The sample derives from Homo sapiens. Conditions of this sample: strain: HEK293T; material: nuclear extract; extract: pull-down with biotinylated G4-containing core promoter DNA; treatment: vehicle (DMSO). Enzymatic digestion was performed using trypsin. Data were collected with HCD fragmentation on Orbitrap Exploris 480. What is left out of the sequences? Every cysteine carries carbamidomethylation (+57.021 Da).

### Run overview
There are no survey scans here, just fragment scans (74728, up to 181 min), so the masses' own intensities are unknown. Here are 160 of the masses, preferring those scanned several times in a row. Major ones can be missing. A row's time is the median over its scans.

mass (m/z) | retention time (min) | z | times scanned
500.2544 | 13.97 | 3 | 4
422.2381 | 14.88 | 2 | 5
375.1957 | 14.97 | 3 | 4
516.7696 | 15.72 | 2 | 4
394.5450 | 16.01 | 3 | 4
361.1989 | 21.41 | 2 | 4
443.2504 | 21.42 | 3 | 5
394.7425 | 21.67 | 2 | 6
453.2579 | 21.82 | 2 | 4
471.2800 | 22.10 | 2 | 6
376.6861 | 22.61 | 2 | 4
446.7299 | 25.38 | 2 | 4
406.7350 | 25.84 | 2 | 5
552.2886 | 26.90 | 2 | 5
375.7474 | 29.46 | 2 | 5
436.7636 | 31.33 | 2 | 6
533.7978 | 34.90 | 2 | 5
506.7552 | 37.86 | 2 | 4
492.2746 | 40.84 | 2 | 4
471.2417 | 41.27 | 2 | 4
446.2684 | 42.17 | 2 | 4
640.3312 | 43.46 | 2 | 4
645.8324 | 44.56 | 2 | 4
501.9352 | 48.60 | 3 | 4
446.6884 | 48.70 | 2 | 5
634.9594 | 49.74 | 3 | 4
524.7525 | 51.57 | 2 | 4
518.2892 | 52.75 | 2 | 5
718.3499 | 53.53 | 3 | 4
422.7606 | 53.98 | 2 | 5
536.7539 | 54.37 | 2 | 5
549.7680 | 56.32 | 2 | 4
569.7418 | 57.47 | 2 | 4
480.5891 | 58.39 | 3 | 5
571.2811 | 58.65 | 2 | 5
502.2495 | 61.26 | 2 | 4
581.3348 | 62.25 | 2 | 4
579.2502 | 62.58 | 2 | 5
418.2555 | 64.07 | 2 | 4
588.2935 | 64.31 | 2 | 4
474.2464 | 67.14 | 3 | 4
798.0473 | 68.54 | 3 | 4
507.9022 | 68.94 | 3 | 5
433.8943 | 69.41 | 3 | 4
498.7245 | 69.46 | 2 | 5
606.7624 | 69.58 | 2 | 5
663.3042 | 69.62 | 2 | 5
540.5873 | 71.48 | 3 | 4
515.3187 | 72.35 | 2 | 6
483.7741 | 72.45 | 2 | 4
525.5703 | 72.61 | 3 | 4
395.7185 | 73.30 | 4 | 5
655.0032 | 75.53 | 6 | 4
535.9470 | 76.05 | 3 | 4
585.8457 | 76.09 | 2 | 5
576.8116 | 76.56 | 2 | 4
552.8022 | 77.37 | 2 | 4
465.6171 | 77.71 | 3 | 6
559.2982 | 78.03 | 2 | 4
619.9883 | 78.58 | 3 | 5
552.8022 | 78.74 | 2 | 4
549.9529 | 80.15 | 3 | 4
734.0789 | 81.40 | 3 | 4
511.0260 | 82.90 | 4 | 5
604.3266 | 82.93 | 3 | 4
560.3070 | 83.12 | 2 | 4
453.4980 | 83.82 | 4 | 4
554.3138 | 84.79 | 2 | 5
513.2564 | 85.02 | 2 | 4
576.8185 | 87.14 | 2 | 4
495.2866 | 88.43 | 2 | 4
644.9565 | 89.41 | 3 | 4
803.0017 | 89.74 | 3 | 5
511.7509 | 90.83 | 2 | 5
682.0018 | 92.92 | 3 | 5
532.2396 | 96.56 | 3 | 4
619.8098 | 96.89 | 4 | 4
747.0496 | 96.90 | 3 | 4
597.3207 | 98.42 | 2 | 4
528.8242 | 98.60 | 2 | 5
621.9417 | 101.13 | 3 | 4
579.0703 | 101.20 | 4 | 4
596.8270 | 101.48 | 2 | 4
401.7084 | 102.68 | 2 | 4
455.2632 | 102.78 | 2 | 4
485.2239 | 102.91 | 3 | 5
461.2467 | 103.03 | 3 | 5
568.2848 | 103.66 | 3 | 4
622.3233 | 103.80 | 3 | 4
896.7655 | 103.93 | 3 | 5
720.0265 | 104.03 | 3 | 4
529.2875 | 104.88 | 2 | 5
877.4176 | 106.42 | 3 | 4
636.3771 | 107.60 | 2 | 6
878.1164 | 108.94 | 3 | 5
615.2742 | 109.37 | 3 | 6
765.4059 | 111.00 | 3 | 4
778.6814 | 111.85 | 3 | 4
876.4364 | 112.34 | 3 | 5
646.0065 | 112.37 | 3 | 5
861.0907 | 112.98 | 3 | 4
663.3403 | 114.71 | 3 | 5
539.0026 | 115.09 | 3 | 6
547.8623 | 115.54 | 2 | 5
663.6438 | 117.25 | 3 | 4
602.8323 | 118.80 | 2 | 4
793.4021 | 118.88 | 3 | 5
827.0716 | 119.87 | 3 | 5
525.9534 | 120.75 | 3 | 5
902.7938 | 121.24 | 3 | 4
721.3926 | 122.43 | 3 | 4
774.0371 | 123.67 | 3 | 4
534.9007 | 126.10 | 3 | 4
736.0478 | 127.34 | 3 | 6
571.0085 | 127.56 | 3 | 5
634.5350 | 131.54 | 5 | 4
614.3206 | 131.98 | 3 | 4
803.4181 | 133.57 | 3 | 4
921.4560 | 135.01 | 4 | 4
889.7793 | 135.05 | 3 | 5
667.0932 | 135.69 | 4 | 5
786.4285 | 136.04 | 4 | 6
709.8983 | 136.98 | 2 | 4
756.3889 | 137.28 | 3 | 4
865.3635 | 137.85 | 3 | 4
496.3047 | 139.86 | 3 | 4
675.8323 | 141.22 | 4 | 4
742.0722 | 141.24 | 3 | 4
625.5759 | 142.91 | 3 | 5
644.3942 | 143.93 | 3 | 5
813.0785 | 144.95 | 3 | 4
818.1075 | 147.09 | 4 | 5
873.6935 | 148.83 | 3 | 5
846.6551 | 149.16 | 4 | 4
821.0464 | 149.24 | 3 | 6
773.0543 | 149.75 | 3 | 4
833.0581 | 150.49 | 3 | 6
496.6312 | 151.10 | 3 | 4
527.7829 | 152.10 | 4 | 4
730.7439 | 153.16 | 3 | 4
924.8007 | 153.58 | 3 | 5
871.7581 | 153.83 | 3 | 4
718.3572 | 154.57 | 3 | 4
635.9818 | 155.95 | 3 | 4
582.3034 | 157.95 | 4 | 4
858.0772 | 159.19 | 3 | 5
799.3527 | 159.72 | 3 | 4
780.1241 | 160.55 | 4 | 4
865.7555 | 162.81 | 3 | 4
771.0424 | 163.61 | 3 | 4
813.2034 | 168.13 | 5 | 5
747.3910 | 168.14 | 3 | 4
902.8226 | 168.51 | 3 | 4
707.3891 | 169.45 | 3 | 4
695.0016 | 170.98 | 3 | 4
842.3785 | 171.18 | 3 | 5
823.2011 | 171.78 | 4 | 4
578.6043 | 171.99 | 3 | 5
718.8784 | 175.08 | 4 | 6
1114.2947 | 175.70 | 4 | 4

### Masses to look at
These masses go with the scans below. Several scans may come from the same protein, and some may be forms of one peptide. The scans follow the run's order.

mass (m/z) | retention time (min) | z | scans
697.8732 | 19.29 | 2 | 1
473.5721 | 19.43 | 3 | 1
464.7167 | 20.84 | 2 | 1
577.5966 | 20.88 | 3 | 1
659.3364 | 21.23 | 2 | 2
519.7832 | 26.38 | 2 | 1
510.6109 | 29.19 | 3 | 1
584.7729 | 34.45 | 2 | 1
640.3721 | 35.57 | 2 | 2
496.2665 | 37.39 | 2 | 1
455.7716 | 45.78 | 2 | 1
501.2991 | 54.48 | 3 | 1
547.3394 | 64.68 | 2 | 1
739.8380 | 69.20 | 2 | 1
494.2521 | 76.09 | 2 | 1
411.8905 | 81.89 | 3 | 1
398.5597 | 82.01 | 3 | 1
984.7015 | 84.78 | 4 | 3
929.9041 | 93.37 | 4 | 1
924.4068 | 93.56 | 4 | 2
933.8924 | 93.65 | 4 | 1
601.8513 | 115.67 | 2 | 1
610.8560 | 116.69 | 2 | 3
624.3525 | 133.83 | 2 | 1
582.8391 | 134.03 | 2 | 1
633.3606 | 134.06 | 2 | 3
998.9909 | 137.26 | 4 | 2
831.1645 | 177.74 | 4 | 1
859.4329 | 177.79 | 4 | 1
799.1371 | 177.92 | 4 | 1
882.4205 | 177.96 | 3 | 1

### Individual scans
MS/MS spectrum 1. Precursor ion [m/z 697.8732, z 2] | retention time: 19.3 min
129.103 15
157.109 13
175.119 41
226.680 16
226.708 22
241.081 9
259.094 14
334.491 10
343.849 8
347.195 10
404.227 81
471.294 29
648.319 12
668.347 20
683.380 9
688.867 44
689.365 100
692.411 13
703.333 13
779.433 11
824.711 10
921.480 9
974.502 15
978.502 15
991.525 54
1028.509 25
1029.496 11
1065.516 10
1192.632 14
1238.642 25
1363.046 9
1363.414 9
Interpreted peaks: 175.119 [y1 +R]; 404.227 [y3 +TQ]; 703.333 [y6 +SPD]; 1028.509 [y9 +PVE]; 1238.642 [y11 +PL]; 692.411 [b6]; 779.433 [b7 +S]; 991.525 [b9 +PD]; 157.109 [y1-H2O]; 974.502 [b9-NH3]; 688.867 [parent-H2O(2+)]; 689.365 [parent-NH3(2+)]
ID: RPLPVESPDTQR (near certain)
Source protein: Krueppel-like factor 3 (KLF3, P57682)

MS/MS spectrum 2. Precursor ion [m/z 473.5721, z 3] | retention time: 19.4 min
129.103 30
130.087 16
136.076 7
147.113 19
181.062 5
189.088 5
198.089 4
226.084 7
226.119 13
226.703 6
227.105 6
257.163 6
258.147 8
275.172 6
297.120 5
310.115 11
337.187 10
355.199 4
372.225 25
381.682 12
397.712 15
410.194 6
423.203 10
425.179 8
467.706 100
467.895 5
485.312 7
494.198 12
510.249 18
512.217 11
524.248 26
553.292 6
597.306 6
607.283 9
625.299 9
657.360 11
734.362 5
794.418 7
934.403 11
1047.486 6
Interpreted peaks: 147.113 [y1 +K]; 275.172 [y2 +Q]; 372.225 [y3 +P]; 485.312 [y4 +I]; 657.360 [y6 +GD]; 794.418 [y7 +H]; 397.712 [y7(2+)]; 226.084 [b2 +QD(-18.01)]; 297.120 [b3 +A]; 425.179 [b4 +Q]; 512.217 [b5 +S]; 625.299 [b6 +L]; 381.682 [b7(2+) +H]; 410.194 [b8(2+) +G]; 934.403 [b9 +D]; 467.706 [b9(2+)]; 1047.486 [b10 +I]; 524.248 [b10(2+)]; 129.103 [y1-H2O]; 130.087 [y1-NH3]; 257.163 [y2-H2O]; 258.147 [y2-NH3]; 355.199 [y3-NH3]; 553.292 [y10-NH3(2+)]; 494.198 [b5-H2O]; 607.283 [b6-H2O]; 198.089 [a2]; 467.895 [parent-NH3(3+)]; 226.119 [internal PQ]; 310.115 [internal HGD]; 423.203 [internal LHGD]
ID: QD(-18.01)AQSLHGDIPQK (toss-up) or QDAQS(-18.01)LHGDIPQK (long shot)
Source protein: Nucleolar RNA helicase 2 (DDX21, Q9NR30)

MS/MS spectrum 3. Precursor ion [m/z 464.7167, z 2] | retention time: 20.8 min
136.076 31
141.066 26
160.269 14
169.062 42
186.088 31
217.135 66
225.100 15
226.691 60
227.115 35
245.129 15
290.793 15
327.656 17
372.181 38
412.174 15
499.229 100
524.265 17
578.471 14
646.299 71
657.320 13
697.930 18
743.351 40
Interpreted peaks: 227.115 [y2 +HA]; 499.229 [y6]; 646.299 [y7 +F]; 743.351 [y8 +P]; 372.181 [y8(2+)]; 186.088 [b2 +AN]; 169.062 [b2-NH3]; 217.135 [internal PF-CO]; 225.100 [internal SH]; 245.129 [internal PF]
ID: ANPFGGASHA (very likely)
Source protein: Small ribosomal subunit protein uS12 (RPS23, P62266)

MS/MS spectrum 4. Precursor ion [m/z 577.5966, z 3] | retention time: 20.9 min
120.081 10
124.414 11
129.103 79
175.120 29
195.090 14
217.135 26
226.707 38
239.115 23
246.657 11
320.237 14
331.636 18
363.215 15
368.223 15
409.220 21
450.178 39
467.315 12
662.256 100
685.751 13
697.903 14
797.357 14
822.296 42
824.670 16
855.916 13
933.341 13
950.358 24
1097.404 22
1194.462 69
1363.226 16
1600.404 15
Interpreted peaks: 175.120 [y1 +R]; 450.178 [y3 +CD]; 662.256 [y5 +PD]; 331.636 [y5(2+)]; 822.296 [y6 +C]; 950.358 [y7 +Q]; 1097.404 [y8 +F]; 1194.462 [y9 +P]; 797.357 [y13(2+)]; 239.115 [b2 +HT]; 409.220 [b4 +GI]; 120.081 [F immonium]
ID: HTGIKPFQCPDCDR (near certain)
Source protein: Krueppel-like factor 3 (KLF3, P57682)

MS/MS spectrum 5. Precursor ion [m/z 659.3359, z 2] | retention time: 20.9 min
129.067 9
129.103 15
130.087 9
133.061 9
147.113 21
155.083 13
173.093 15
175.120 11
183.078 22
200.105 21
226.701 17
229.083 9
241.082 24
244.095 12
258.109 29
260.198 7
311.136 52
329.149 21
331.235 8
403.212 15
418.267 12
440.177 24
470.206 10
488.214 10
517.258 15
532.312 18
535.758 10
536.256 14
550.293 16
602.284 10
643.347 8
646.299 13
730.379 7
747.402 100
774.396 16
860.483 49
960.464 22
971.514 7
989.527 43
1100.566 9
Interpreted peaks: 147.113 [y1 +K]; 260.198 [y2 +I]; 331.235 [y3 +A]; 418.267 [y4 +S]; 532.312 [y5 +N]; 747.402 [y7 +SQ]; 860.483 [y8 +L]; 989.527 [y9 +E]; 329.149 [b3 +EAQ]; 129.103 [y1-H2O]; 130.087 [y1-NH3]; 643.347 [y6-NH3]; 730.379 [y7-NH3]; 971.514 [y9-H2O]; 1100.566 [y10-NH3]; 550.293 [y10-H2O(2+)]; 183.078 [b2-H2O]; 311.136 [b3-H2O]; 440.177 [b4-H2O]; 173.093 [a2]; 200.105 [internal AQ]; 258.109 [internal QE]
ID: EAQELSQNSAIK (near certain)
Source protein: Nucleolar RNA helicase 2 (DDX21, Q9NR30)

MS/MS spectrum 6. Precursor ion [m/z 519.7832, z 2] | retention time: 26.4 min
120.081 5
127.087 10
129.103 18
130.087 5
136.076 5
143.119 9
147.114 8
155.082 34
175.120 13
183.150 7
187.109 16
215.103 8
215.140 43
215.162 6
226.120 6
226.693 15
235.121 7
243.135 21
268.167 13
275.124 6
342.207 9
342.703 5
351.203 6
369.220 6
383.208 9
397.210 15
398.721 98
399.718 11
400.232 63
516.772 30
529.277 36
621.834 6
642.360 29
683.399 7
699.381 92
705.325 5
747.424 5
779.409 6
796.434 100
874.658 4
Interpreted peaks: 175.120 [y1 +R]; 400.232 [y3 +PQ]; 529.277 [y4 +E]; 642.360 [y5 +I]; 699.381 [y6 +G]; 796.434 [y7 +P]; 398.721 [y7(2+)]; 243.135 [b2 +IE]; 397.210 [b4 +PG]; 383.208 [y3-NH3]; 779.409 [y7-NH3]; 215.140 [a2]; 127.087 [internal PG-CO]; 155.082 [internal PG]; 226.120 [internal PQ]; 268.167 [internal PGI]
ID: IEPGIEPQR (near certain)
Source protein: Krueppel-like factor 3 (KLF3, P57682)

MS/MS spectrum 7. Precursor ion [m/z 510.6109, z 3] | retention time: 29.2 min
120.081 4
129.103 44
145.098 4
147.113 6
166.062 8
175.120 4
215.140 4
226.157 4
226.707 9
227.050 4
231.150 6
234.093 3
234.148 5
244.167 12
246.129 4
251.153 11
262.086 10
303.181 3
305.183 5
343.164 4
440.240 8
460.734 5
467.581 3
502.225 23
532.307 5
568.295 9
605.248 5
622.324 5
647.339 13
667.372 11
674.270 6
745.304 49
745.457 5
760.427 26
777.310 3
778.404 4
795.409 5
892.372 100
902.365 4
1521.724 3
Interpreted peaks: 175.120 [y1 +R]; 303.181 [y2 +Q]; 440.240 [y3 +H]; 568.295 [y4 +Q]; 667.372 [y5 +V]; 251.153 [b2 +IH]; 622.324 [b5 +LEE]; 778.404 [y6-NH3]
ID: IHLEEIQVQHQR (very likely)
Source protein: Coiled-coil domain-containing protein 77 (CCDC77, Q9BR77)

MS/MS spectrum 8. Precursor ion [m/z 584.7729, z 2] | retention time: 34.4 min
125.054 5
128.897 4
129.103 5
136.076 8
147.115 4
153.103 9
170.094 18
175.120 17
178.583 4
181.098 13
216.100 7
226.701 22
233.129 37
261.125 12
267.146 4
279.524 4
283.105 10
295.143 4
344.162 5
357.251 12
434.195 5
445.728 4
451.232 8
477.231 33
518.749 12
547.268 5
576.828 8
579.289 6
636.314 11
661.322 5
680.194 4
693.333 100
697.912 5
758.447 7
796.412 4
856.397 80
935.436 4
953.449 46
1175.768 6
Interpreted peaks: 175.120 [y1 +R]; 451.232 [y3 +FE]; 579.289 [y4 +Q]; 636.314 [y5 +G]; 693.333 [y6 +G]; 856.397 [y7 +Y]; 953.449 [y8 +P]; 477.231 [y8(2+)]; 216.100 [b3 +GGT]; 935.436 [y8-H2O]; 518.749 [y9-H2O(2+)]; 547.268 [y10-H2O(2+)]; 295.143 [b4-H2O]; 233.129 [internal PY-CO]; 261.125 [internal PY]; 136.076 [Y immonium]
ID: GGTPYGGQFER (near certain)
Source protein: Nucleolar RNA helicase 2 (DDX21, Q9NR30)

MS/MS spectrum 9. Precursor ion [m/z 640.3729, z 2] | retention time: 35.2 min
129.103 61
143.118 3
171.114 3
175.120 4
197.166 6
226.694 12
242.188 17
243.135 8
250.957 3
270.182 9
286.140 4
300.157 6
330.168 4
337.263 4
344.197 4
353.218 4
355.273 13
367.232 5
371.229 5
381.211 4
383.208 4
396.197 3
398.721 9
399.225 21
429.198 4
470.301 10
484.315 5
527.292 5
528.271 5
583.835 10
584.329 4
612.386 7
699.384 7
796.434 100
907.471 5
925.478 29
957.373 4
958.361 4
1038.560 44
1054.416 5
Against scan 6, the neutral mass is about 241.18 Da heavier. The peaks in common include that scan's y1, y6, y7 and y7(2+). Shifted by that mass: scan 6's b2 to 484.315 (b4 here).
Interpreted peaks: 175.120 [y1 +R]; 699.384 [y6]; 796.434 [y7 +P]; 398.721 [y7(2+)]; 925.478 [y8 +E]; 1038.560 [y9 +I]; 583.835 [y10(2+) +K]; 242.188 [b2 +IK]; 355.273 [b3 +I]; 484.315 [b4 +E]; 383.208 [y3-NH3]; 907.471 [y8-H2O]; 337.263 [b3-H2O]; 367.232 [b7-H2O(2+)]; 143.118 [internal GI-CO]; 171.114 [internal GI]; 243.135 [internal IE]; 300.157 [internal GIE]; 353.218 [internal KIE-H2O]; 371.229 [internal KIE]
ID: IKIEPGIEPQR (near certain)
Source protein: Krueppel-like factor 3 (KLF3, P57682)

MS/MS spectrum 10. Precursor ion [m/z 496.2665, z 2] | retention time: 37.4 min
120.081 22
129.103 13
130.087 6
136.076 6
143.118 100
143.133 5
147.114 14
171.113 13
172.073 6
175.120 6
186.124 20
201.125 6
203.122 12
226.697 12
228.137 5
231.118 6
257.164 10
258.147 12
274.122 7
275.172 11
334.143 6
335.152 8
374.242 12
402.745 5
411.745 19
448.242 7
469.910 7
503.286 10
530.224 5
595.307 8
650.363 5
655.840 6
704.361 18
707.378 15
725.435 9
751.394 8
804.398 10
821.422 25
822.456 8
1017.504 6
Interpreted peaks: 147.114 [y1 +K]; 275.172 [y2 +Q]; 374.242 [y3 +V]; 503.286 [y4 +E]; 650.363 [y5 +F]; 707.378 [y6 +G]; 821.422 [y7 +N]; 171.113 [b2 +GI]; 129.103 [y1-H2O]; 130.087 [y1-NH3]; 258.147 [y2-NH3]; 804.398 [y7-NH3]; 143.118 [a2]; 257.164 [a3]; 172.073 [internal NG]; 228.137 [internal IN]; 334.143 [internal GFE]; 120.081 [F immonium]
ID: GINGFEVQK (very likely)
Source protein: tRNA wybutosine-synthesizing protein 3 homolog (TYW3, Q6IPR3)

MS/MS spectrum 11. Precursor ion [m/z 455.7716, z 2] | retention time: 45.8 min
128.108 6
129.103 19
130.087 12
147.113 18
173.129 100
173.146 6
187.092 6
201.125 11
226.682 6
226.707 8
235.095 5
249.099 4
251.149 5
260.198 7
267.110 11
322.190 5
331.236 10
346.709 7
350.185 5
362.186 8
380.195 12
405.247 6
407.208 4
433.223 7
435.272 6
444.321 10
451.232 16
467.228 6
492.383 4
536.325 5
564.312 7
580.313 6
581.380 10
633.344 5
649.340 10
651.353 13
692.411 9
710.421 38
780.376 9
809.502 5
Interpreted peaks: 147.113 [y1 +K]; 260.198 [y2 +I]; 331.236 [y3 +A]; 444.321 [y4 +L]; 581.380 [y5 +H]; 710.421 [y6 +E]; 405.247 [y7(2+) +V]; 201.125 [b2 +TV]; 467.228 [b4 +EH]; 580.313 [b5 +L]; 651.353 [b6 +A]; 129.103 [y1-H2O]; 130.087 [y1-NH3]; 692.411 [y6-H2O]; 346.709 [y6-H2O(2+)]; 633.344 [b6-H2O]; 173.129 [a2]; 249.099 [internal EH-H2O]; 267.110 [internal EH]; 322.190 [internal HLA]; 362.186 [internal EHL-H2O]; 380.195 [internal EHL]; 435.272 [internal HLAI]; 451.232 [internal EHLA]
ID: TVEHLAIK (near certain)
Source protein: Nucleolar RNA helicase 2 (DDX21, Q9NR30)

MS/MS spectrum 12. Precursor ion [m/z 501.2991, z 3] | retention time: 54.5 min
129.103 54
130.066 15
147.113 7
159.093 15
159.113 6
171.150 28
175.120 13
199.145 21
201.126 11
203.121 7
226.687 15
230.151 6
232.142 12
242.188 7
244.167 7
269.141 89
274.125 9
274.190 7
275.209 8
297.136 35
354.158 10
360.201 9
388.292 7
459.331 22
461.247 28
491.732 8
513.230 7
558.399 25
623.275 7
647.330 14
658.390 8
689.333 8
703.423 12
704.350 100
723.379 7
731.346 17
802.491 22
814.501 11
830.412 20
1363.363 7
Interpreted peaks: 147.113 [y1 +K]; 275.209 [y2 +K]; 388.292 [y3 +L]; 459.331 [y4 +A]; 558.399 [y5 +V]; 274.125 [b2 +LC]; 731.346 [b6]; 830.412 [b7 +V]; 129.103 [y1-H2O]
ID: LCVKDDVIVALKK at M+1 (near certain)
Source protein: tRNA wybutosine-synthesizing protein 3 homolog (TYW3, Q6IPR3)

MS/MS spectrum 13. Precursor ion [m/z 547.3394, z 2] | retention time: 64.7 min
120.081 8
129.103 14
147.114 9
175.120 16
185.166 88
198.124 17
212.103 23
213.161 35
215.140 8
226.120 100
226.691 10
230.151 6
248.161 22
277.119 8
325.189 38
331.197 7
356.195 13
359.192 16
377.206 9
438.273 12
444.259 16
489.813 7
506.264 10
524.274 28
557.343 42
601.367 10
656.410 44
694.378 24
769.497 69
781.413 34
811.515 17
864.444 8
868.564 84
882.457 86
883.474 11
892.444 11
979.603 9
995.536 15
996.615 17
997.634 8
Interpreted peaks: 175.120 [y1 +R]; 444.259 [y4 +APT]; 557.343 [y5 +L]; 656.410 [y6 +V]; 769.497 [y7 +L]; 868.564 [y8 +V]; 226.120 [b2 +PQ]; 325.189 [b3 +V]; 438.273 [b4 +L]; 356.195 [y3-NH3]; 979.603 [y9-NH3]; 489.813 [y9-H2O(2+)]; 198.124 [a2]; 185.166 [internal VL-CO]; 213.161 [internal VL]
ID: PQVLVLAPTR (near certain)
Source protein: Nucleolar RNA helicase 2 (DDX21, Q9NR30)

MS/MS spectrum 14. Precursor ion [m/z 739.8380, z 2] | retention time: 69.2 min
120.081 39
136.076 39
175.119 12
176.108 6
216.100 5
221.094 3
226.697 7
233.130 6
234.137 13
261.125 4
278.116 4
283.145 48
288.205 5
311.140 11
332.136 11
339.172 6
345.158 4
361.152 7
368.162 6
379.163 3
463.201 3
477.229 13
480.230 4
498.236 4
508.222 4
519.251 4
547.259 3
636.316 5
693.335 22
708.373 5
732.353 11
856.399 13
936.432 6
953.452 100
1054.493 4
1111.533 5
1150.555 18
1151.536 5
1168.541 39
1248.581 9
Compared with scan 8, this peptide measures about 310.13 Da heavier. Recurring here: scan 8's y1, y5, y6, y7, y8 and y8(2+).
Interpreted peaks: 175.119 [y1 +R]; 636.316 [y5]; 693.335 [y6 +G]; 856.399 [y7 +Y]; 953.452 [y8 +P]; 477.229 [y8(2+)]; 1054.493 [y9 +T]; 1168.541 [y11 +GG]; 311.140 [b2 +FY]; 368.162 [b3 +G]; 936.432 [y8-NH3]; 547.259 [y10-H2O(2+)]; 508.222 [b5-H2O]; 283.145 [a2]; 216.100 [internal GGT]; 221.094 [internal YG]; 233.130 [internal PY-CO]; 261.125 [internal PY]; 278.116 [internal YGG]; 379.163 [internal YGGT]; 120.081 [F immonium]; 136.076 [Y immonium]
ID: FYGGTPYGGQFER (near certain)
Source protein: Nucleolar RNA helicase 2 (DDX21, Q9NR30)

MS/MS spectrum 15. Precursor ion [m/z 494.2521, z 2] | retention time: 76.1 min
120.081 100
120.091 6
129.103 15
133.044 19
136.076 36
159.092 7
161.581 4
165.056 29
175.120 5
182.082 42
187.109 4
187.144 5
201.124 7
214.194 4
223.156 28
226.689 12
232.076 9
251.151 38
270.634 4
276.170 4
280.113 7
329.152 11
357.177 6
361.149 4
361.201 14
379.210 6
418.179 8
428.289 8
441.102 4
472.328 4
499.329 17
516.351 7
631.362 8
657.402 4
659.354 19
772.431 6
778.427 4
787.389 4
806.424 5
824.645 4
Interpreted peaks: 182.082 [y1 +Y]; 329.152 [y2 +F]; 428.289 [b4]; 499.329 [b5 +A]; 659.354 [b6 +C]; 806.424 [b7 +F]; 214.194 [a2]; 631.362 [a6]; 187.109 [internal SV]; 201.124 [internal LS]; 232.076 [internal AC]; 418.179 [internal SVAC]; 120.081 [F immonium]; 133.044 [C(cam) immonium]; 136.076 [Y immonium]
ID: KLSVACFY (very likely)
Source protein: Nucleolar RNA helicase 2 (DDX21, Q9NR30) (or a close relative)

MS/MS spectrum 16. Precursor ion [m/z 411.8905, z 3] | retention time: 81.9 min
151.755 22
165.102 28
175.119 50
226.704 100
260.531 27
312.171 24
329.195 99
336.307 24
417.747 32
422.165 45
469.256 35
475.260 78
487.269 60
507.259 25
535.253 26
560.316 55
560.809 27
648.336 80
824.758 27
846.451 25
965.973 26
Interpreted peaks: 175.119 [y1 +R]; 329.195 [y3 +PG]; 165.102 [y3(2+)]; 487.269 [y5 +GT]; 475.260 [y9(2+)]; 560.316 [y11(2+) +GI]; 422.165 [b4]; 535.253 [b5 +I]; 648.336 [b6 +L]; 312.171 [y3-NH3]; 469.256 [y5-H2O]; 507.259 [a5]
ID: NGIDILVGTPGR and a sodium ion in place of a proton (+21.982 Da), position not fixed by the fragments (very likely)
Source protein: Nucleolar RNA helicase 2 (DDX21, Q9NR30) (or a close relative)

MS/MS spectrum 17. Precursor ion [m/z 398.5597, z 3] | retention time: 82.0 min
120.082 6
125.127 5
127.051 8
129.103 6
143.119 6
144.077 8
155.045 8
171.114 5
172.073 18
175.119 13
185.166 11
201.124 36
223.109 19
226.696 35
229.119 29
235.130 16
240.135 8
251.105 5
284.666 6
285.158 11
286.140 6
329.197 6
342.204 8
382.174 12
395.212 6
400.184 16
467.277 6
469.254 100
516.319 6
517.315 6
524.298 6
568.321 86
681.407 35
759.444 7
Interpreted peaks: 175.119 [y1 +R]; 329.197 [y3 +PG]; 469.254 [y5 +GT(-18.01)]; 235.130 [y5(2+)]; 568.321 [y6 +V]; 284.666 [y6(2+)]; 681.407 [y7 +L]; 172.073 [b2 +NG]; 285.158 [b3 +I]; 400.184 [b4 +D]; 155.045 [b2-NH3]; 382.174 [b4-H2O]; 144.077 [a2]; 143.119 [internal GI-CO]; 171.114 [internal GI]; 201.124 [internal ID-CO]; 229.119 [internal ID]; 240.135 [internal VGT(-18.01)]; 286.140 [internal GID]; 342.204 [internal IDI]
ID: NGIDILVGT(-18.01)PGR (very likely)
Source protein: Nucleolar RNA helicase 2 (DDX21, Q9NR30) (or a close relative)

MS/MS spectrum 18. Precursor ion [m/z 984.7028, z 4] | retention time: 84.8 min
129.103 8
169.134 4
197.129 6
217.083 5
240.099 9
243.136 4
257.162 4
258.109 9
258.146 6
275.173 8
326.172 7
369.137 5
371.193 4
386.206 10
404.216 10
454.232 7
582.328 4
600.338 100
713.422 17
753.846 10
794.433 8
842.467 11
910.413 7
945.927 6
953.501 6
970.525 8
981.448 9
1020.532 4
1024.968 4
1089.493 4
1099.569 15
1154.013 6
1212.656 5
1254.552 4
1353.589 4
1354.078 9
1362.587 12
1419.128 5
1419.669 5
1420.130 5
Interpreted peaks: 275.173 [y2 +QK]; 404.216 [y3 +E]; 600.338 [y5 +PV]; 713.422 [y6 +I]; 842.467 [y7 +E]; 970.525 [y8 +Q]; 1099.569 [y9 +E]; 1212.656 [y10 +I]; 794.433 [b7]; 1020.532 [b9 +PE]; 753.846 [b13(2+)]; 910.413 [b16(2+) +PSE]; 945.927 [b17(2+) +A]; 981.448 [b18(2+) +A]; 1024.968 [b19(2+) +S]; 1089.493 [b20(2+) +E]; 1154.013 [b21(2+) +E]; 1254.552 [b23(2+) +SN]; 1362.587 [b25(2+) +SE]; 1419.128 [b26(2+) +I]; 129.103 [y1-H2O]; 257.162 [y2-H2O]; 258.146 [y2-NH3]; 386.206 [y3-H2O]; 582.328 [y5-H2O]; 953.501 [y8-NH3]; 1353.589 [b25-H2O(2+)]; 1354.078 [b25-NH3(2+)]; 169.134 [internal PV-CO]; 197.129 [internal PV]; 217.083 [internal SE]; 240.099 [internal EQ-H2O]; 243.136 [internal EI]; 258.109 [internal EQ]; 326.172 [internal PVE]; 371.193 [internal IEQ]; 454.232 [internal PVEQ]
ID: LKNGFPHPEPDCNPSEAASEESNSEIEQEIPVEQK (near certain)
Source protein: Nucleolar RNA helicase 2 (DDX21, Q9NR30)

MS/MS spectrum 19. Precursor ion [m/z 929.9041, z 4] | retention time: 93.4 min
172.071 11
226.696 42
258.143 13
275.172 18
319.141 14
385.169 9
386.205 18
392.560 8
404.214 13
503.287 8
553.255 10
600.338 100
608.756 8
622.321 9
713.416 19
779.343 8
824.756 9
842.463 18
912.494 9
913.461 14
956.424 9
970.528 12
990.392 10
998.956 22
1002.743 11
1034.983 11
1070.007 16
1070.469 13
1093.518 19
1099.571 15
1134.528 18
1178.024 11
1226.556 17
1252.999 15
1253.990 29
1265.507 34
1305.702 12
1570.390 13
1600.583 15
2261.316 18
Compared with scan 18, this peptide measures about 219.19 Da lighter. Recurring here: that scan's y2, y3, y5, y6, y7, y8 and y9. Moved by the same mass, divided by the ion's charge: scan 18's b25(2+) to 1252.999 (b23(2+) here).
Interpreted peaks: 275.172 [y2 +QK]; 404.214 [y3 +E]; 503.287 [y4 +V]; 600.338 [y5 +P]; 713.416 [y6 +I]; 842.463 [y7 +E]; 970.528 [y8 +Q]; 1099.571 [y9 +E]; 998.956 [y17(2+)]; 1070.007 [y19(2+) +AA]; 1134.528 [y20(2+) +E]; 1178.024 [y21(2+) +S]; 1226.556 [y22(2+) +P]; 172.071 [b2 +NG]; 319.141 [b3 +F]; 553.255 [b5 +PH]; 779.343 [b7 +PE]; 1265.507 [b11]; 1252.999 [b23(2+)]; 258.143 [y2-NH3]; 386.205 [y3-H2O]
ID: NGFPHPEPDCNPSEAASEESNSEIEQEIPVEQK plus a sodium ion in place of a proton (+21.982 Da), site not determined (very likely)
Source protein: Nucleolar RNA helicase 2 (DDX21, Q9NR30)

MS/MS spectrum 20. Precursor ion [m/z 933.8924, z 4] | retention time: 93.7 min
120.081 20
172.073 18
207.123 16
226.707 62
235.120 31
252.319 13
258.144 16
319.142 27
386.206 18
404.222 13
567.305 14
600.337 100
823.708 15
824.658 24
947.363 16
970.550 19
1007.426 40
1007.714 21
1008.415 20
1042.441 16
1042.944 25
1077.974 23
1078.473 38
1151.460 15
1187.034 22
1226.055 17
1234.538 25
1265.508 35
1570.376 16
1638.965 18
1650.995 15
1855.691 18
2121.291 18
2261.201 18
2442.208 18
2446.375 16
Interpreted peaks: 404.222 [y3 +EQK]; 600.337 [y5 +PV]; 1077.974 [y19(2+)]; 1234.538 [y22(2+) +PSE]; 172.073 [b2 +NG]; 319.142 [b3 +F]; 1151.460 [b10]; 1265.508 [b11 +N]; 258.144 [y2-NH3]; 386.206 [y3-H2O]; 120.081 [F immonium]; 1078.473 [y19(2+) 13C]
ID: NGFPHPEPDCNPSEAASEESNSEIEQEIPVEQK with a calcium ion in place of two protons (+37.947 Da); the site is not settled (toss-up)
Source protein: Nucleolar RNA helicase 2 (DDX21, Q9NR30), if the peptide is right

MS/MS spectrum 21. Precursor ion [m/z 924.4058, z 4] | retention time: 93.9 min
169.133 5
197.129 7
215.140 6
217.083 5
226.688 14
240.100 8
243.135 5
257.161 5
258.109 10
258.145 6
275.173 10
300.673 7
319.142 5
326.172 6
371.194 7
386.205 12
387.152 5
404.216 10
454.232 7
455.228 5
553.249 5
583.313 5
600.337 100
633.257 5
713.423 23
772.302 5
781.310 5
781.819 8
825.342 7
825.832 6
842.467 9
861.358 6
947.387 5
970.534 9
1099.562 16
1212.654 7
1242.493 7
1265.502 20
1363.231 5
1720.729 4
Relative to scan 19, the neutral mass is about 21.99 Da lighter. Recurring here: scan 19's b11, y2, y3, y5, y6, y7, y8 and y9.
Interpreted peaks: 275.173 [y2 +QK]; 404.216 [y3 +E]; 600.337 [y5 +PV]; 300.673 [y5(2+)]; 713.423 [y6 +I]; 842.467 [y7 +E]; 970.534 [y8 +Q]; 1099.562 [y9 +E]; 1212.654 [y10 +I]; 319.142 [b3 +NGF]; 553.249 [b5 +PH]; 1265.502 [b11]; 633.257 [b11(2+)]; 825.342 [b15(2+)]; 257.161 [y2-H2O]; 258.145 [y2-NH3]; 386.205 [y3-H2O]; 583.313 [y5-NH3]; 781.310 [b14-NH3(2+)]; 169.133 [internal PV-CO]; 197.129 [internal PV]; 215.140 [internal EI-CO]; 217.083 [internal SE]; 240.100 [internal EQ-H2O]; 243.135 [internal EI]; 258.109 [internal EQ]; 326.172 [internal PVE]; 371.194 [internal IEQ]; 387.152 [internal EQE]; 454.232 [internal PVEQ]; 781.819 [b14-NH3(2+) 13C]
ID: NGFPHPEPDCNPSEAASEESNSEIEQEIPVEQK (very likely)
Source protein: Nucleolar RNA helicase 2 (DDX21, Q9NR30)

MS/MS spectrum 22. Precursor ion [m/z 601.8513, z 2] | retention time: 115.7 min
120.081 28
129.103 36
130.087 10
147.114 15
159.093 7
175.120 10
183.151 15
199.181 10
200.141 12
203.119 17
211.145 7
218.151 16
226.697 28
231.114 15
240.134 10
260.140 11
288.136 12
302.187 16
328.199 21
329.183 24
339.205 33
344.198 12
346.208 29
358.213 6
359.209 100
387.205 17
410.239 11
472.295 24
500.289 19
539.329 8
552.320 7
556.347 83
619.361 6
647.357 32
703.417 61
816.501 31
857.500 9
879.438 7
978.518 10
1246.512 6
Interpreted peaks: 147.114 [y1 +K]; 218.151 [y2 +A]; 346.208 [y3 +Q]; 556.347 [y5 +PI]; 703.417 [y6 +F]; 816.501 [y7 +L]; 240.134 [b3 +GVT(-18.01)]; 387.205 [b4 +F]; 500.289 [b5 +L]; 647.357 [b6 +F]; 857.500 [b8 +PI]; 130.087 [y1-NH3]; 200.141 [y2-H2O]; 328.199 [y3-H2O]; 329.183 [y3-NH3]; 129.103 [a2]; 359.209 [a4]; 472.295 [a5]; 619.361 [a6]; 183.151 [internal PI-CO]; 203.119 [internal T(-18.01)F-CO]; 211.145 [internal PI]; 231.114 [internal T(-18.01)F]; 339.205 [internal PIQ]; 344.198 [internal T(-18.01)FL]; 358.213 [internal LFP]; 410.239 [internal PIQA]; 120.081 [F immonium]
ID: GVT(-18.01)FLFPIQAK (likely)
Source protein: Nucleolar RNA helicase 2 (DDX21, Q9NR30), if the peptide is right

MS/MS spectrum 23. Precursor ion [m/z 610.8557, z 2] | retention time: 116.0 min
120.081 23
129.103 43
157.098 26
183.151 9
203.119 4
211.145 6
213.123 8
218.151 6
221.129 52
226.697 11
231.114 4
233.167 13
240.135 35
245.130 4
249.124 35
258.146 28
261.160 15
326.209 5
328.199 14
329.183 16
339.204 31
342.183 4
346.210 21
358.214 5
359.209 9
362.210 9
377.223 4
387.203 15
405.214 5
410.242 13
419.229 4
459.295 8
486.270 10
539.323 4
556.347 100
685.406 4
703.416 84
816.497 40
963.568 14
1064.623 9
Interpreted peaks: 218.151 [y2 +AK]; 346.210 [y3 +Q]; 459.295 [y4 +I]; 556.347 [y5 +P]; 703.416 [y6 +F]; 816.497 [y7 +L]; 963.568 [y8 +F]; 1064.623 [y9 +T]; 157.098 [b2 +GV]; 258.146 [b3 +T]; 405.214 [b4 +F]; 328.199 [y3-H2O]; 329.183 [y3-NH3]; 539.323 [y5-NH3]; 240.135 [b3-H2O]; 387.203 [b4-H2O]; 129.103 [a2]; 377.223 [a4]; 183.151 [internal PI-CO]; 211.145 [internal PI]; 221.129 [internal TF-CO]; 231.114 [internal TF-H2O]; 233.167 [internal FL-CO]; 245.130 [internal FP]; 249.124 [internal TF]; 261.160 [internal FL]; 339.204 [internal PIQ]; 358.214 [internal LFP]; 362.210 [internal TFL]; 410.242 [internal PIQA]; 486.270 [internal FPIQ]; 120.081 [F immonium]
ID: GVTFLFPIQAK (near certain)
Source protein: Nucleolar RNA helicase 2 (DDX21, Q9NR30)

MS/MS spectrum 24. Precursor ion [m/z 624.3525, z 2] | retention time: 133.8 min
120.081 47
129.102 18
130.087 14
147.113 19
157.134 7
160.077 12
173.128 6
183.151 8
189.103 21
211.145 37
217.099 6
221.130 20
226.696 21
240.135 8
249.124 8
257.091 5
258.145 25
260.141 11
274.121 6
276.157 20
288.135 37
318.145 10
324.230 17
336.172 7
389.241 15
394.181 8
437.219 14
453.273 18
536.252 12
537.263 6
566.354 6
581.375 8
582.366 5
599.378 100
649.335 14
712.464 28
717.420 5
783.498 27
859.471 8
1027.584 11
Interpreted peaks: 147.113 [y1 +K]; 276.157 [y2 +E]; 389.241 [y3 +I]; 599.378 [y5 +PL]; 712.464 [y6 +I]; 783.498 [y7 +A]; 249.124 [b2 +TF]; 318.145 [b3 +S(-18.01)]; 536.252 [b5 +FA]; 649.335 [b6 +I]; 859.471 [b8 +PL]; 129.102 [y1-H2O]; 130.087 [y1-NH3]; 258.145 [y2-H2O]; 221.130 [a2]; 183.151 [internal IP-CO]; 189.103 [internal FS(-18.01)-CO]; 211.145 [internal IP]; 217.099 [internal FS(-18.01)]; 288.135 [internal S(-18.01)FA]; 324.230 [internal IPL]; 453.273 [internal PLIE]; 120.081 [F immonium]
ID: TFS(-18.01)FAIPLIEK (very likely)
Source protein: Nucleolar RNA helicase 2 (DDX21, Q9NR30)

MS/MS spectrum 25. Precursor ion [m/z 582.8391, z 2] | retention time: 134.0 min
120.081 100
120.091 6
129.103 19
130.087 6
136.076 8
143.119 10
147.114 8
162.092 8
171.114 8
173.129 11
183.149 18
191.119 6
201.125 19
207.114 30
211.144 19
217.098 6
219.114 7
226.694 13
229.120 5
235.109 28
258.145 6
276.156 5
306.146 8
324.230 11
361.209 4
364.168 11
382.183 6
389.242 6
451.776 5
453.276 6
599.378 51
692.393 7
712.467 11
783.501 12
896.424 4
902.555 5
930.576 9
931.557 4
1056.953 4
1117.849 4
Compared with scan 24, the neutral mass is about 83.03 Da lighter. Recurring here: scan 24's y1, y2, y3, y5, y6 and y7.
Interpreted peaks: 147.114 [y1 +K]; 276.156 [y2 +E]; 389.242 [y3 +I]; 599.378 [y5 +PL]; 712.467 [y6 +I]; 783.501 [y7 +A]; 930.576 [y8 +F]; 235.109 [b2 +FS]; 382.183 [b3 +F]; 129.103 [y1-H2O]; 130.087 [y1-NH3]; 258.145 [y2-H2O]; 217.098 [b2-H2O]; 364.168 [b3-H2O]; 207.114 [a2]; 183.149 [internal IP-CO]; 191.119 [internal FA-CO]; 211.144 [internal IP]; 219.114 [internal FA]; 306.146 [internal SFA]; 324.230 [internal IPL]; 453.276 [internal PLIE]; 120.081 [F immonium]
ID: FSFAIPLIEK (near certain)
Source protein: Nucleolar RNA helicase 2 (DDX21, Q9NR30)

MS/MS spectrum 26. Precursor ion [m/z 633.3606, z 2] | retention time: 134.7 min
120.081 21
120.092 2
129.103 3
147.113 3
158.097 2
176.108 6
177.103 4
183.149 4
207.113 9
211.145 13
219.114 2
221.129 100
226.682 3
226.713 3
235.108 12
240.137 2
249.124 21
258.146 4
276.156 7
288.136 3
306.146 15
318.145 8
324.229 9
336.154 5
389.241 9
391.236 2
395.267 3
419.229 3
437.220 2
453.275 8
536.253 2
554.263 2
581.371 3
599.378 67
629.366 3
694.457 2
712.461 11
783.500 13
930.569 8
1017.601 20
Against scan 24, this peptide measures about 18.02 Da heavier. The peaks in common include that scan's b2, y1, y2, y3, y5, y6 and y7. Moved by the same mass: that scan's b3 to 336.154, b5 to 554.263.
Interpreted peaks: 147.113 [y1 +K]; 276.156 [y2 +E]; 389.241 [y3 +I]; 599.378 [y5 +PL]; 712.461 [y6 +I]; 783.500 [y7 +A]; 930.569 [y8 +F]; 1017.601 [y9 +S]; 249.124 [b2 +TF]; 336.154 [b3 +S]; 554.263 [b5 +FA]; 129.103 [y1-H2O]; 258.146 [y2-H2O]; 581.371 [y5-H2O]; 694.457 [y6-H2O]; 318.145 [b3-H2O]; 536.253 [b5-H2O]; 221.129 [a2]; 183.149 [internal IP-CO]; 207.113 [internal FS-CO]; 211.145 [internal IP]; 219.114 [internal FA]; 235.108 [internal FS]; 288.136 [internal SFA-H2O]; 306.146 [internal SFA]; 324.229 [internal IPL]; 395.267 [internal AIPL]; 419.229 [internal SFAI]; 453.275 [internal PLIE]; 120.081 [F immonium]
ID: TFSFAIPLIEK (near certain)
Source protein: Nucleolar RNA helicase 2 (DDX21, Q9NR30)

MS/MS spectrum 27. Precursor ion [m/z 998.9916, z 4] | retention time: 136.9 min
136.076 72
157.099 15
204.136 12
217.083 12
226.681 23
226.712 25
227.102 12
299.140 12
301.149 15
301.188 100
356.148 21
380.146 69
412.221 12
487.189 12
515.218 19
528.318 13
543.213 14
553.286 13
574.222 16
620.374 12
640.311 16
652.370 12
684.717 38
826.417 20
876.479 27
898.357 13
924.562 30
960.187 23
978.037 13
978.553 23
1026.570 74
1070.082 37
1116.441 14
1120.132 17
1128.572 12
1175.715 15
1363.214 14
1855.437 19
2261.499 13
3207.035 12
Interpreted peaks: 204.136 [y2 +GK]; 301.188 [y3 +P]; 528.318 [y5 +VQ]; 924.562 [y9]; 978.037 [y18(2+)]; 652.370 [y18(3+)]; 1026.570 [y19(2+) +P]; 684.717 [y19(3+)]; 1070.082 [y20(2+) +S]; 217.083 [b2 +TD]; 380.146 [b3 +Y]; 543.213 [b4 +Y]; 898.357 [b7 +PEE]; 1116.441 [b9 +MS]; 412.221 [y4-NH3]; 515.218 [a4]; 227.102 [internal PE]; 356.148 [internal PEE]; 487.189 [internal PEEM]; 553.286 [internal PPLMN]; 574.222 [internal PEEMS]; 136.076 [Y immonium]
ID: TDYYPEEMSPPLMNSVSPPQALLQENHPSVIVQPGK (very likely)
Source protein: Krueppel-like factor 3 (KLF3, P57682)

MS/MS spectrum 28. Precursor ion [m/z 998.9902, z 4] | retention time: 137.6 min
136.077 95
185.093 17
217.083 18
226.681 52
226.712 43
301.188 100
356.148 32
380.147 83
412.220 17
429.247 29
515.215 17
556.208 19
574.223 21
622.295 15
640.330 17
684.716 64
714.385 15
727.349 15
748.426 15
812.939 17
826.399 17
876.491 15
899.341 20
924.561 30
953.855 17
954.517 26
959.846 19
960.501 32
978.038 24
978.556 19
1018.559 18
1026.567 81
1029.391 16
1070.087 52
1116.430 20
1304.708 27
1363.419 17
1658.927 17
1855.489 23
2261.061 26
Same precursor as scan 27. Shared peaks include scan 27's b3, b9, y3, y9, y18(2+), y19(2+), y19(3+) and y20(2+).
Interpreted peaks: 301.188 [y3 +PGK]; 429.247 [y4 +Q]; 924.561 [y9]; 1304.708 [y12 +ENH]; 1658.927 [y15 +LLQ]; 978.038 [y18(2+) +PQA]; 1026.567 [y19(2+) +P]; 684.716 [y19(3+)]; 1070.087 [y20(2+) +S]; 959.846 [y27(3+)]; 217.083 [b2 +TD]; 380.147 [b3 +Y]; 1029.391 [b8]; 1116.430 [b9 +S]; 412.220 [y4-NH3]; 185.093 [internal SP]; 356.148 [internal PEE]; 574.223 [internal PEEMS]; 136.077 [Y immonium]
ID: TDYYPEEMSPPLMNSVSPPQALLQENHPSVIVQPGK (very likely)
Source protein: Krueppel-like factor 3 (KLF3, P57682)

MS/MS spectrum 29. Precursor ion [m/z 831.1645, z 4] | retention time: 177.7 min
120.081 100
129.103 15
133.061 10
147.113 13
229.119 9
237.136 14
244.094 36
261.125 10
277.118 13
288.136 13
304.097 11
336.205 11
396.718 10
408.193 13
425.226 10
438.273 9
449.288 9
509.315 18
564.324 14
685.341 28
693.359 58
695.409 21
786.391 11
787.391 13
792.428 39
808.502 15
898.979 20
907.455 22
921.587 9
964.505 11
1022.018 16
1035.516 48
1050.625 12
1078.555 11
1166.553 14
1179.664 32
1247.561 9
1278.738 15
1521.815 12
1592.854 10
Interpreted peaks: 147.113 [y1 +K]; 438.273 [y3 +YK]; 509.315 [y4 +A]; 695.409 [y6 +SV]; 808.502 [y7 +L]; 921.587 [y8 +I]; 1050.625 [y9 +E]; 1179.664 [y10 +E]; 1278.738 [y11 +V]; 1521.815 [y13 +DQ]; 1592.854 [y14 +A]; 898.979 [y16(2+) +GF]; 964.505 [y17(2+) +M]; 1022.018 [y18(2+) +D]; 1078.555 [y19(2+) +L]; 237.136 [b2 +HV]; 336.205 [b3 +V]; 449.288 [b4 +L]; 693.359 [b6 +DE]; 792.428 [b7 +V]; 396.718 [b7(2+)]; 907.455 [b8 +D]; 1035.516 [b9 +Q]; 1166.553 [b10 +M]; 129.103 [y1-H2O]; 229.119 [internal LD]; 244.094 [internal DQ]; 304.097 [internal DMG]; 120.081 [F immonium]
ID: HVVLDEVDQMLDMGFADQVEEILSVAYKK (near certain)
Source protein: Nucleolar RNA helicase 2 (DDX21, Q9NR30)

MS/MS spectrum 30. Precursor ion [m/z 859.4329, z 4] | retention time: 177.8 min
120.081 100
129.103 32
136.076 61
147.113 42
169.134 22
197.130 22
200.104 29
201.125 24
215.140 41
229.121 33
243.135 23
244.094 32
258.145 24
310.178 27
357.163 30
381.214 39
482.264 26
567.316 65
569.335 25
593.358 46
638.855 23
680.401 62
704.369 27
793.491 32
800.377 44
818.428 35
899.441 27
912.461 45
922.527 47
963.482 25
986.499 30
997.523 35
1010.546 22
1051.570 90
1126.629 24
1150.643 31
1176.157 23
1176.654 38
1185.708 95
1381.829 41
Interpreted peaks: 147.113 [y1 +K]; 310.178 [y2 +Y]; 381.214 [y3 +A]; 567.316 [y5 +SV]; 680.401 [y6 +L]; 793.491 [y7 +I]; 922.527 [y8 +E]; 1051.570 [y9 +E]; 1150.643 [y10 +V]; 638.855 [b11(2+)]; 704.369 [b12(2+) +M]; 818.428 [b14(2+) +LD]; 912.461 [b16(2+) +MG]; 129.103 [y1-H2O]; 201.125 [internal LS]; 215.140 [internal EI-CO]; 229.121 [internal LD]; 243.135 [internal EI]; 244.094 [internal DQ]; 258.145 [internal SVA]; 120.081 [F immonium]; 136.076 [Y immonium]
ID: LKHVVLDEVDQMLDMGFADQVEEILSVAYK (very likely)
Source protein: Nucleolar RNA helicase 2 (DDX21, Q9NR30)

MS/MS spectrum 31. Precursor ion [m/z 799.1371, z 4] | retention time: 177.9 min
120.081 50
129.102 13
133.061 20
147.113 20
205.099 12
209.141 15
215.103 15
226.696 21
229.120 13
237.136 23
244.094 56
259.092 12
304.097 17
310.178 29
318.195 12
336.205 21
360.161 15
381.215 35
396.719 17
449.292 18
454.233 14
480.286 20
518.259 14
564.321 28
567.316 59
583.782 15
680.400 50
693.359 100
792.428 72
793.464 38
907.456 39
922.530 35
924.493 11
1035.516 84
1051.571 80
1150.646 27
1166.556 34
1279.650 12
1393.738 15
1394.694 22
Against scan 29, this peptide measures about 128.11 Da lighter. Shared peaks include scan 29's b4, b6, b7, b7(2+), b8, b9, b10 and y1. Shifted by that mass: scan 29's y4 to 381.215 (y3 here), y7 to 680.400 (y6 here), y9 to 922.530 (y8 here), y10 to 1051.571 (y9 here), y11 to 1150.646 (y10 here).
Interpreted peaks: 147.113 [y1 +K]; 310.178 [y2 +Y]; 381.215 [y3 +A]; 480.286 [y4 +V]; 567.316 [y5 +S]; 680.400 [y6 +L]; 922.530 [y8 +EI]; 1051.571 [y9 +E]; 1150.646 [y10 +V]; 1393.738 [y12 +DQ]; 237.136 [b2 +HV]; 336.205 [b3 +V]; 449.292 [b4 +L]; 564.321 [b5 +D]; 693.359 [b6 +E]; 792.428 [b7 +V]; 396.719 [b7(2+)]; 907.456 [b8 +D]; 454.233 [b8(2+)]; 1035.516 [b9 +Q]; 518.259 [b9(2+)]; 1166.556 [b10 +M]; 583.782 [b10(2+)]; 1279.650 [b11 +L]; 129.102 [y1-H2O]; 318.195 [b3-H2O]; 209.141 [a2]; 205.099 [internal GF]; 215.103 [internal VD]; 229.120 [internal LD]; 244.094 [internal DQ]; 259.092 [internal EE]; 304.097 [internal DMG]; 360.161 [internal MLD]; 120.081 [F immonium]
ID: HVVLDEVDQMLDMGFADQVEEILSVAYK (very likely)
Source protein: Nucleolar RNA helicase 2 (DDX21, Q9NR30)

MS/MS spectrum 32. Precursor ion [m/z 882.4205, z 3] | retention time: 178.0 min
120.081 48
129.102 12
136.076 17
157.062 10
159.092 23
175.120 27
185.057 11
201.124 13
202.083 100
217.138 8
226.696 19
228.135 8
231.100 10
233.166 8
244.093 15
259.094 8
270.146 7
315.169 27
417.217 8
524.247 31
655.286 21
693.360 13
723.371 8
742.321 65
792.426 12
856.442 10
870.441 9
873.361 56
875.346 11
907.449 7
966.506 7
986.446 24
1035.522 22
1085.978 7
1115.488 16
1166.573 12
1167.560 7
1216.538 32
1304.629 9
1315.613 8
Relative to scan 31, this peptide measures about 548.28 Da lighter. Recurring here: that scan's b6, b7, b8, b9 and b10.
Interpreted peaks: 693.360 [b6]; 792.426 [b7 +V]; 907.449 [b8 +D]; 1035.522 [b9 +Q]; 1166.573 [b10 +M]; 120.081 [F immonium]
ID: HVVLDEVDQMLDMGFADQVEEIL (toss-up)
Source protein: Nucleolar RNA helicase 2 (DDX21, Q9NR30), if the peptide is right

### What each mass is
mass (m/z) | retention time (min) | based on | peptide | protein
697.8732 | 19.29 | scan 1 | RPLPVESPDTQR | KLF3
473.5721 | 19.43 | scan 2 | QD(-18.01)AQSLHGDIPQK (site uncertain) | DDX21
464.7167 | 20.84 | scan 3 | ANPFGGASHA | RPS23
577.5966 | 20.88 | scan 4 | HTGIKPFQCPDCDR | KLF3
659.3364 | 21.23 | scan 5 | EAQELSQNSAIK | DDX21
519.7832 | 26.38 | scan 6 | IEPGIEPQR | KLF3
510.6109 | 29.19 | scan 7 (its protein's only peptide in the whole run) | IHLEEIQVQHQR | CCDC77 (rests on one peptide)
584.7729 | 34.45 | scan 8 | GGTPYGGQFER | DDX21
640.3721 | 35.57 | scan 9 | IKIEPGIEPQR | KLF3
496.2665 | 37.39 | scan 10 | GINGFEVQK | TYW3
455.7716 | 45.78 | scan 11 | TVEHLAIK | DDX21
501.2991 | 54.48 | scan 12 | LCVKDDVIVALKK at M+1 | TYW3
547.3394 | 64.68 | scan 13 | PQVLVLAPTR | DDX21
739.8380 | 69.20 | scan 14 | FYGGTPYGGQFER | DDX21
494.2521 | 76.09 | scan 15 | KLSVACFY | DDX21 (or a close relative)
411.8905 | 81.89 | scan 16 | NGIDILVGTPGR + a sodium ion in place of a proton (+21.982 Da) (site open) | DDX21 (or a close relative)
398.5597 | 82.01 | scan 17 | NGIDILVGT(-18.01)PGR | DDX21 (or a close relative)
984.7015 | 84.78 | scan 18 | LKNGFPHPEPDCNPSEAASEESNSEIEQEIPVEQK | DDX21
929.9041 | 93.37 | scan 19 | NGFPHPEPDCNPSEAASEESNSEIEQEIPVEQK plus a sodium ion in place of a proton (+21.982 Da), site not determined | DDX21
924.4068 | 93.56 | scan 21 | NGFPHPEPDCNPSEAASEESNSEIEQEIPVEQK | DDX21
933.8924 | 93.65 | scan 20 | NGFPHPEPDCNPSEAASEESNSEIEQEIPVEQK + a calcium ion in place of two protons (+37.947 Da) (site open) (only a guess) | DDX21, if the peptide is right
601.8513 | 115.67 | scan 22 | GVT(-18.01)FLFPIQAK (uncertain) | DDX21, if the peptide is right
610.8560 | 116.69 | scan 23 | GVTFLFPIQAK | DDX21
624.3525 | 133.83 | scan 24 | TFS(-18.01)FAIPLIEK | DDX21
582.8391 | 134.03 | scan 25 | FSFAIPLIEK | DDX21
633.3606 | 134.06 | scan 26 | TFSFAIPLIEK | DDX21
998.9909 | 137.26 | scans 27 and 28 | TDYYPEEMSPPLMNSVSPPQALLQENHPSVIVQPGK | KLF3
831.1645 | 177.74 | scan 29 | HVVLDEVDQMLDMGFADQVEEILSVAYKK | DDX21
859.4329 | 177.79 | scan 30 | LKHVVLDEVDQMLDMGFADQVEEILSVAYK | DDX21
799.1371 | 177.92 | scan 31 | HVVLDEVDQMLDMGFADQVEEILSVAYK | DDX21
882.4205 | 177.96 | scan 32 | HVVLDEVDQMLDMGFADQVEEIL (uncertain) | DDX21, if the peptide is right

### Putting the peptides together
- Scans 1, 4, 6, 9, 27 and 28: 5 peptides of Krueppel-like factor 3 (KLF3, P57682). These scans cover residues 197-255 and 314-327 of its 345 residues.
- Scans 2, 5, 8, 11, 13, 14, 15, 16, 17, 18, 19, 21, 23, 24, 25, 26, 29, 30 and 31: 16 peptides of Nucleolar RNA helicase 2 (DDX21, Q9NR30). These scans cover residues 150-184, 205-215, 237-247, 261-270, 286-304, 307-318, 333-363, 410-417 and 450-474 of its 783 residues. 2 of the peptides could also come from a close relative. Scans 20, 22 and 32 may belong here too.
- Scans 10 and 12: 2 peptides of tRNA wybutosine-synthesizing protein 3 homolog (TYW3, Q6IPR3). These scans cover residues 59-67 and 79-91 of its 259 residues.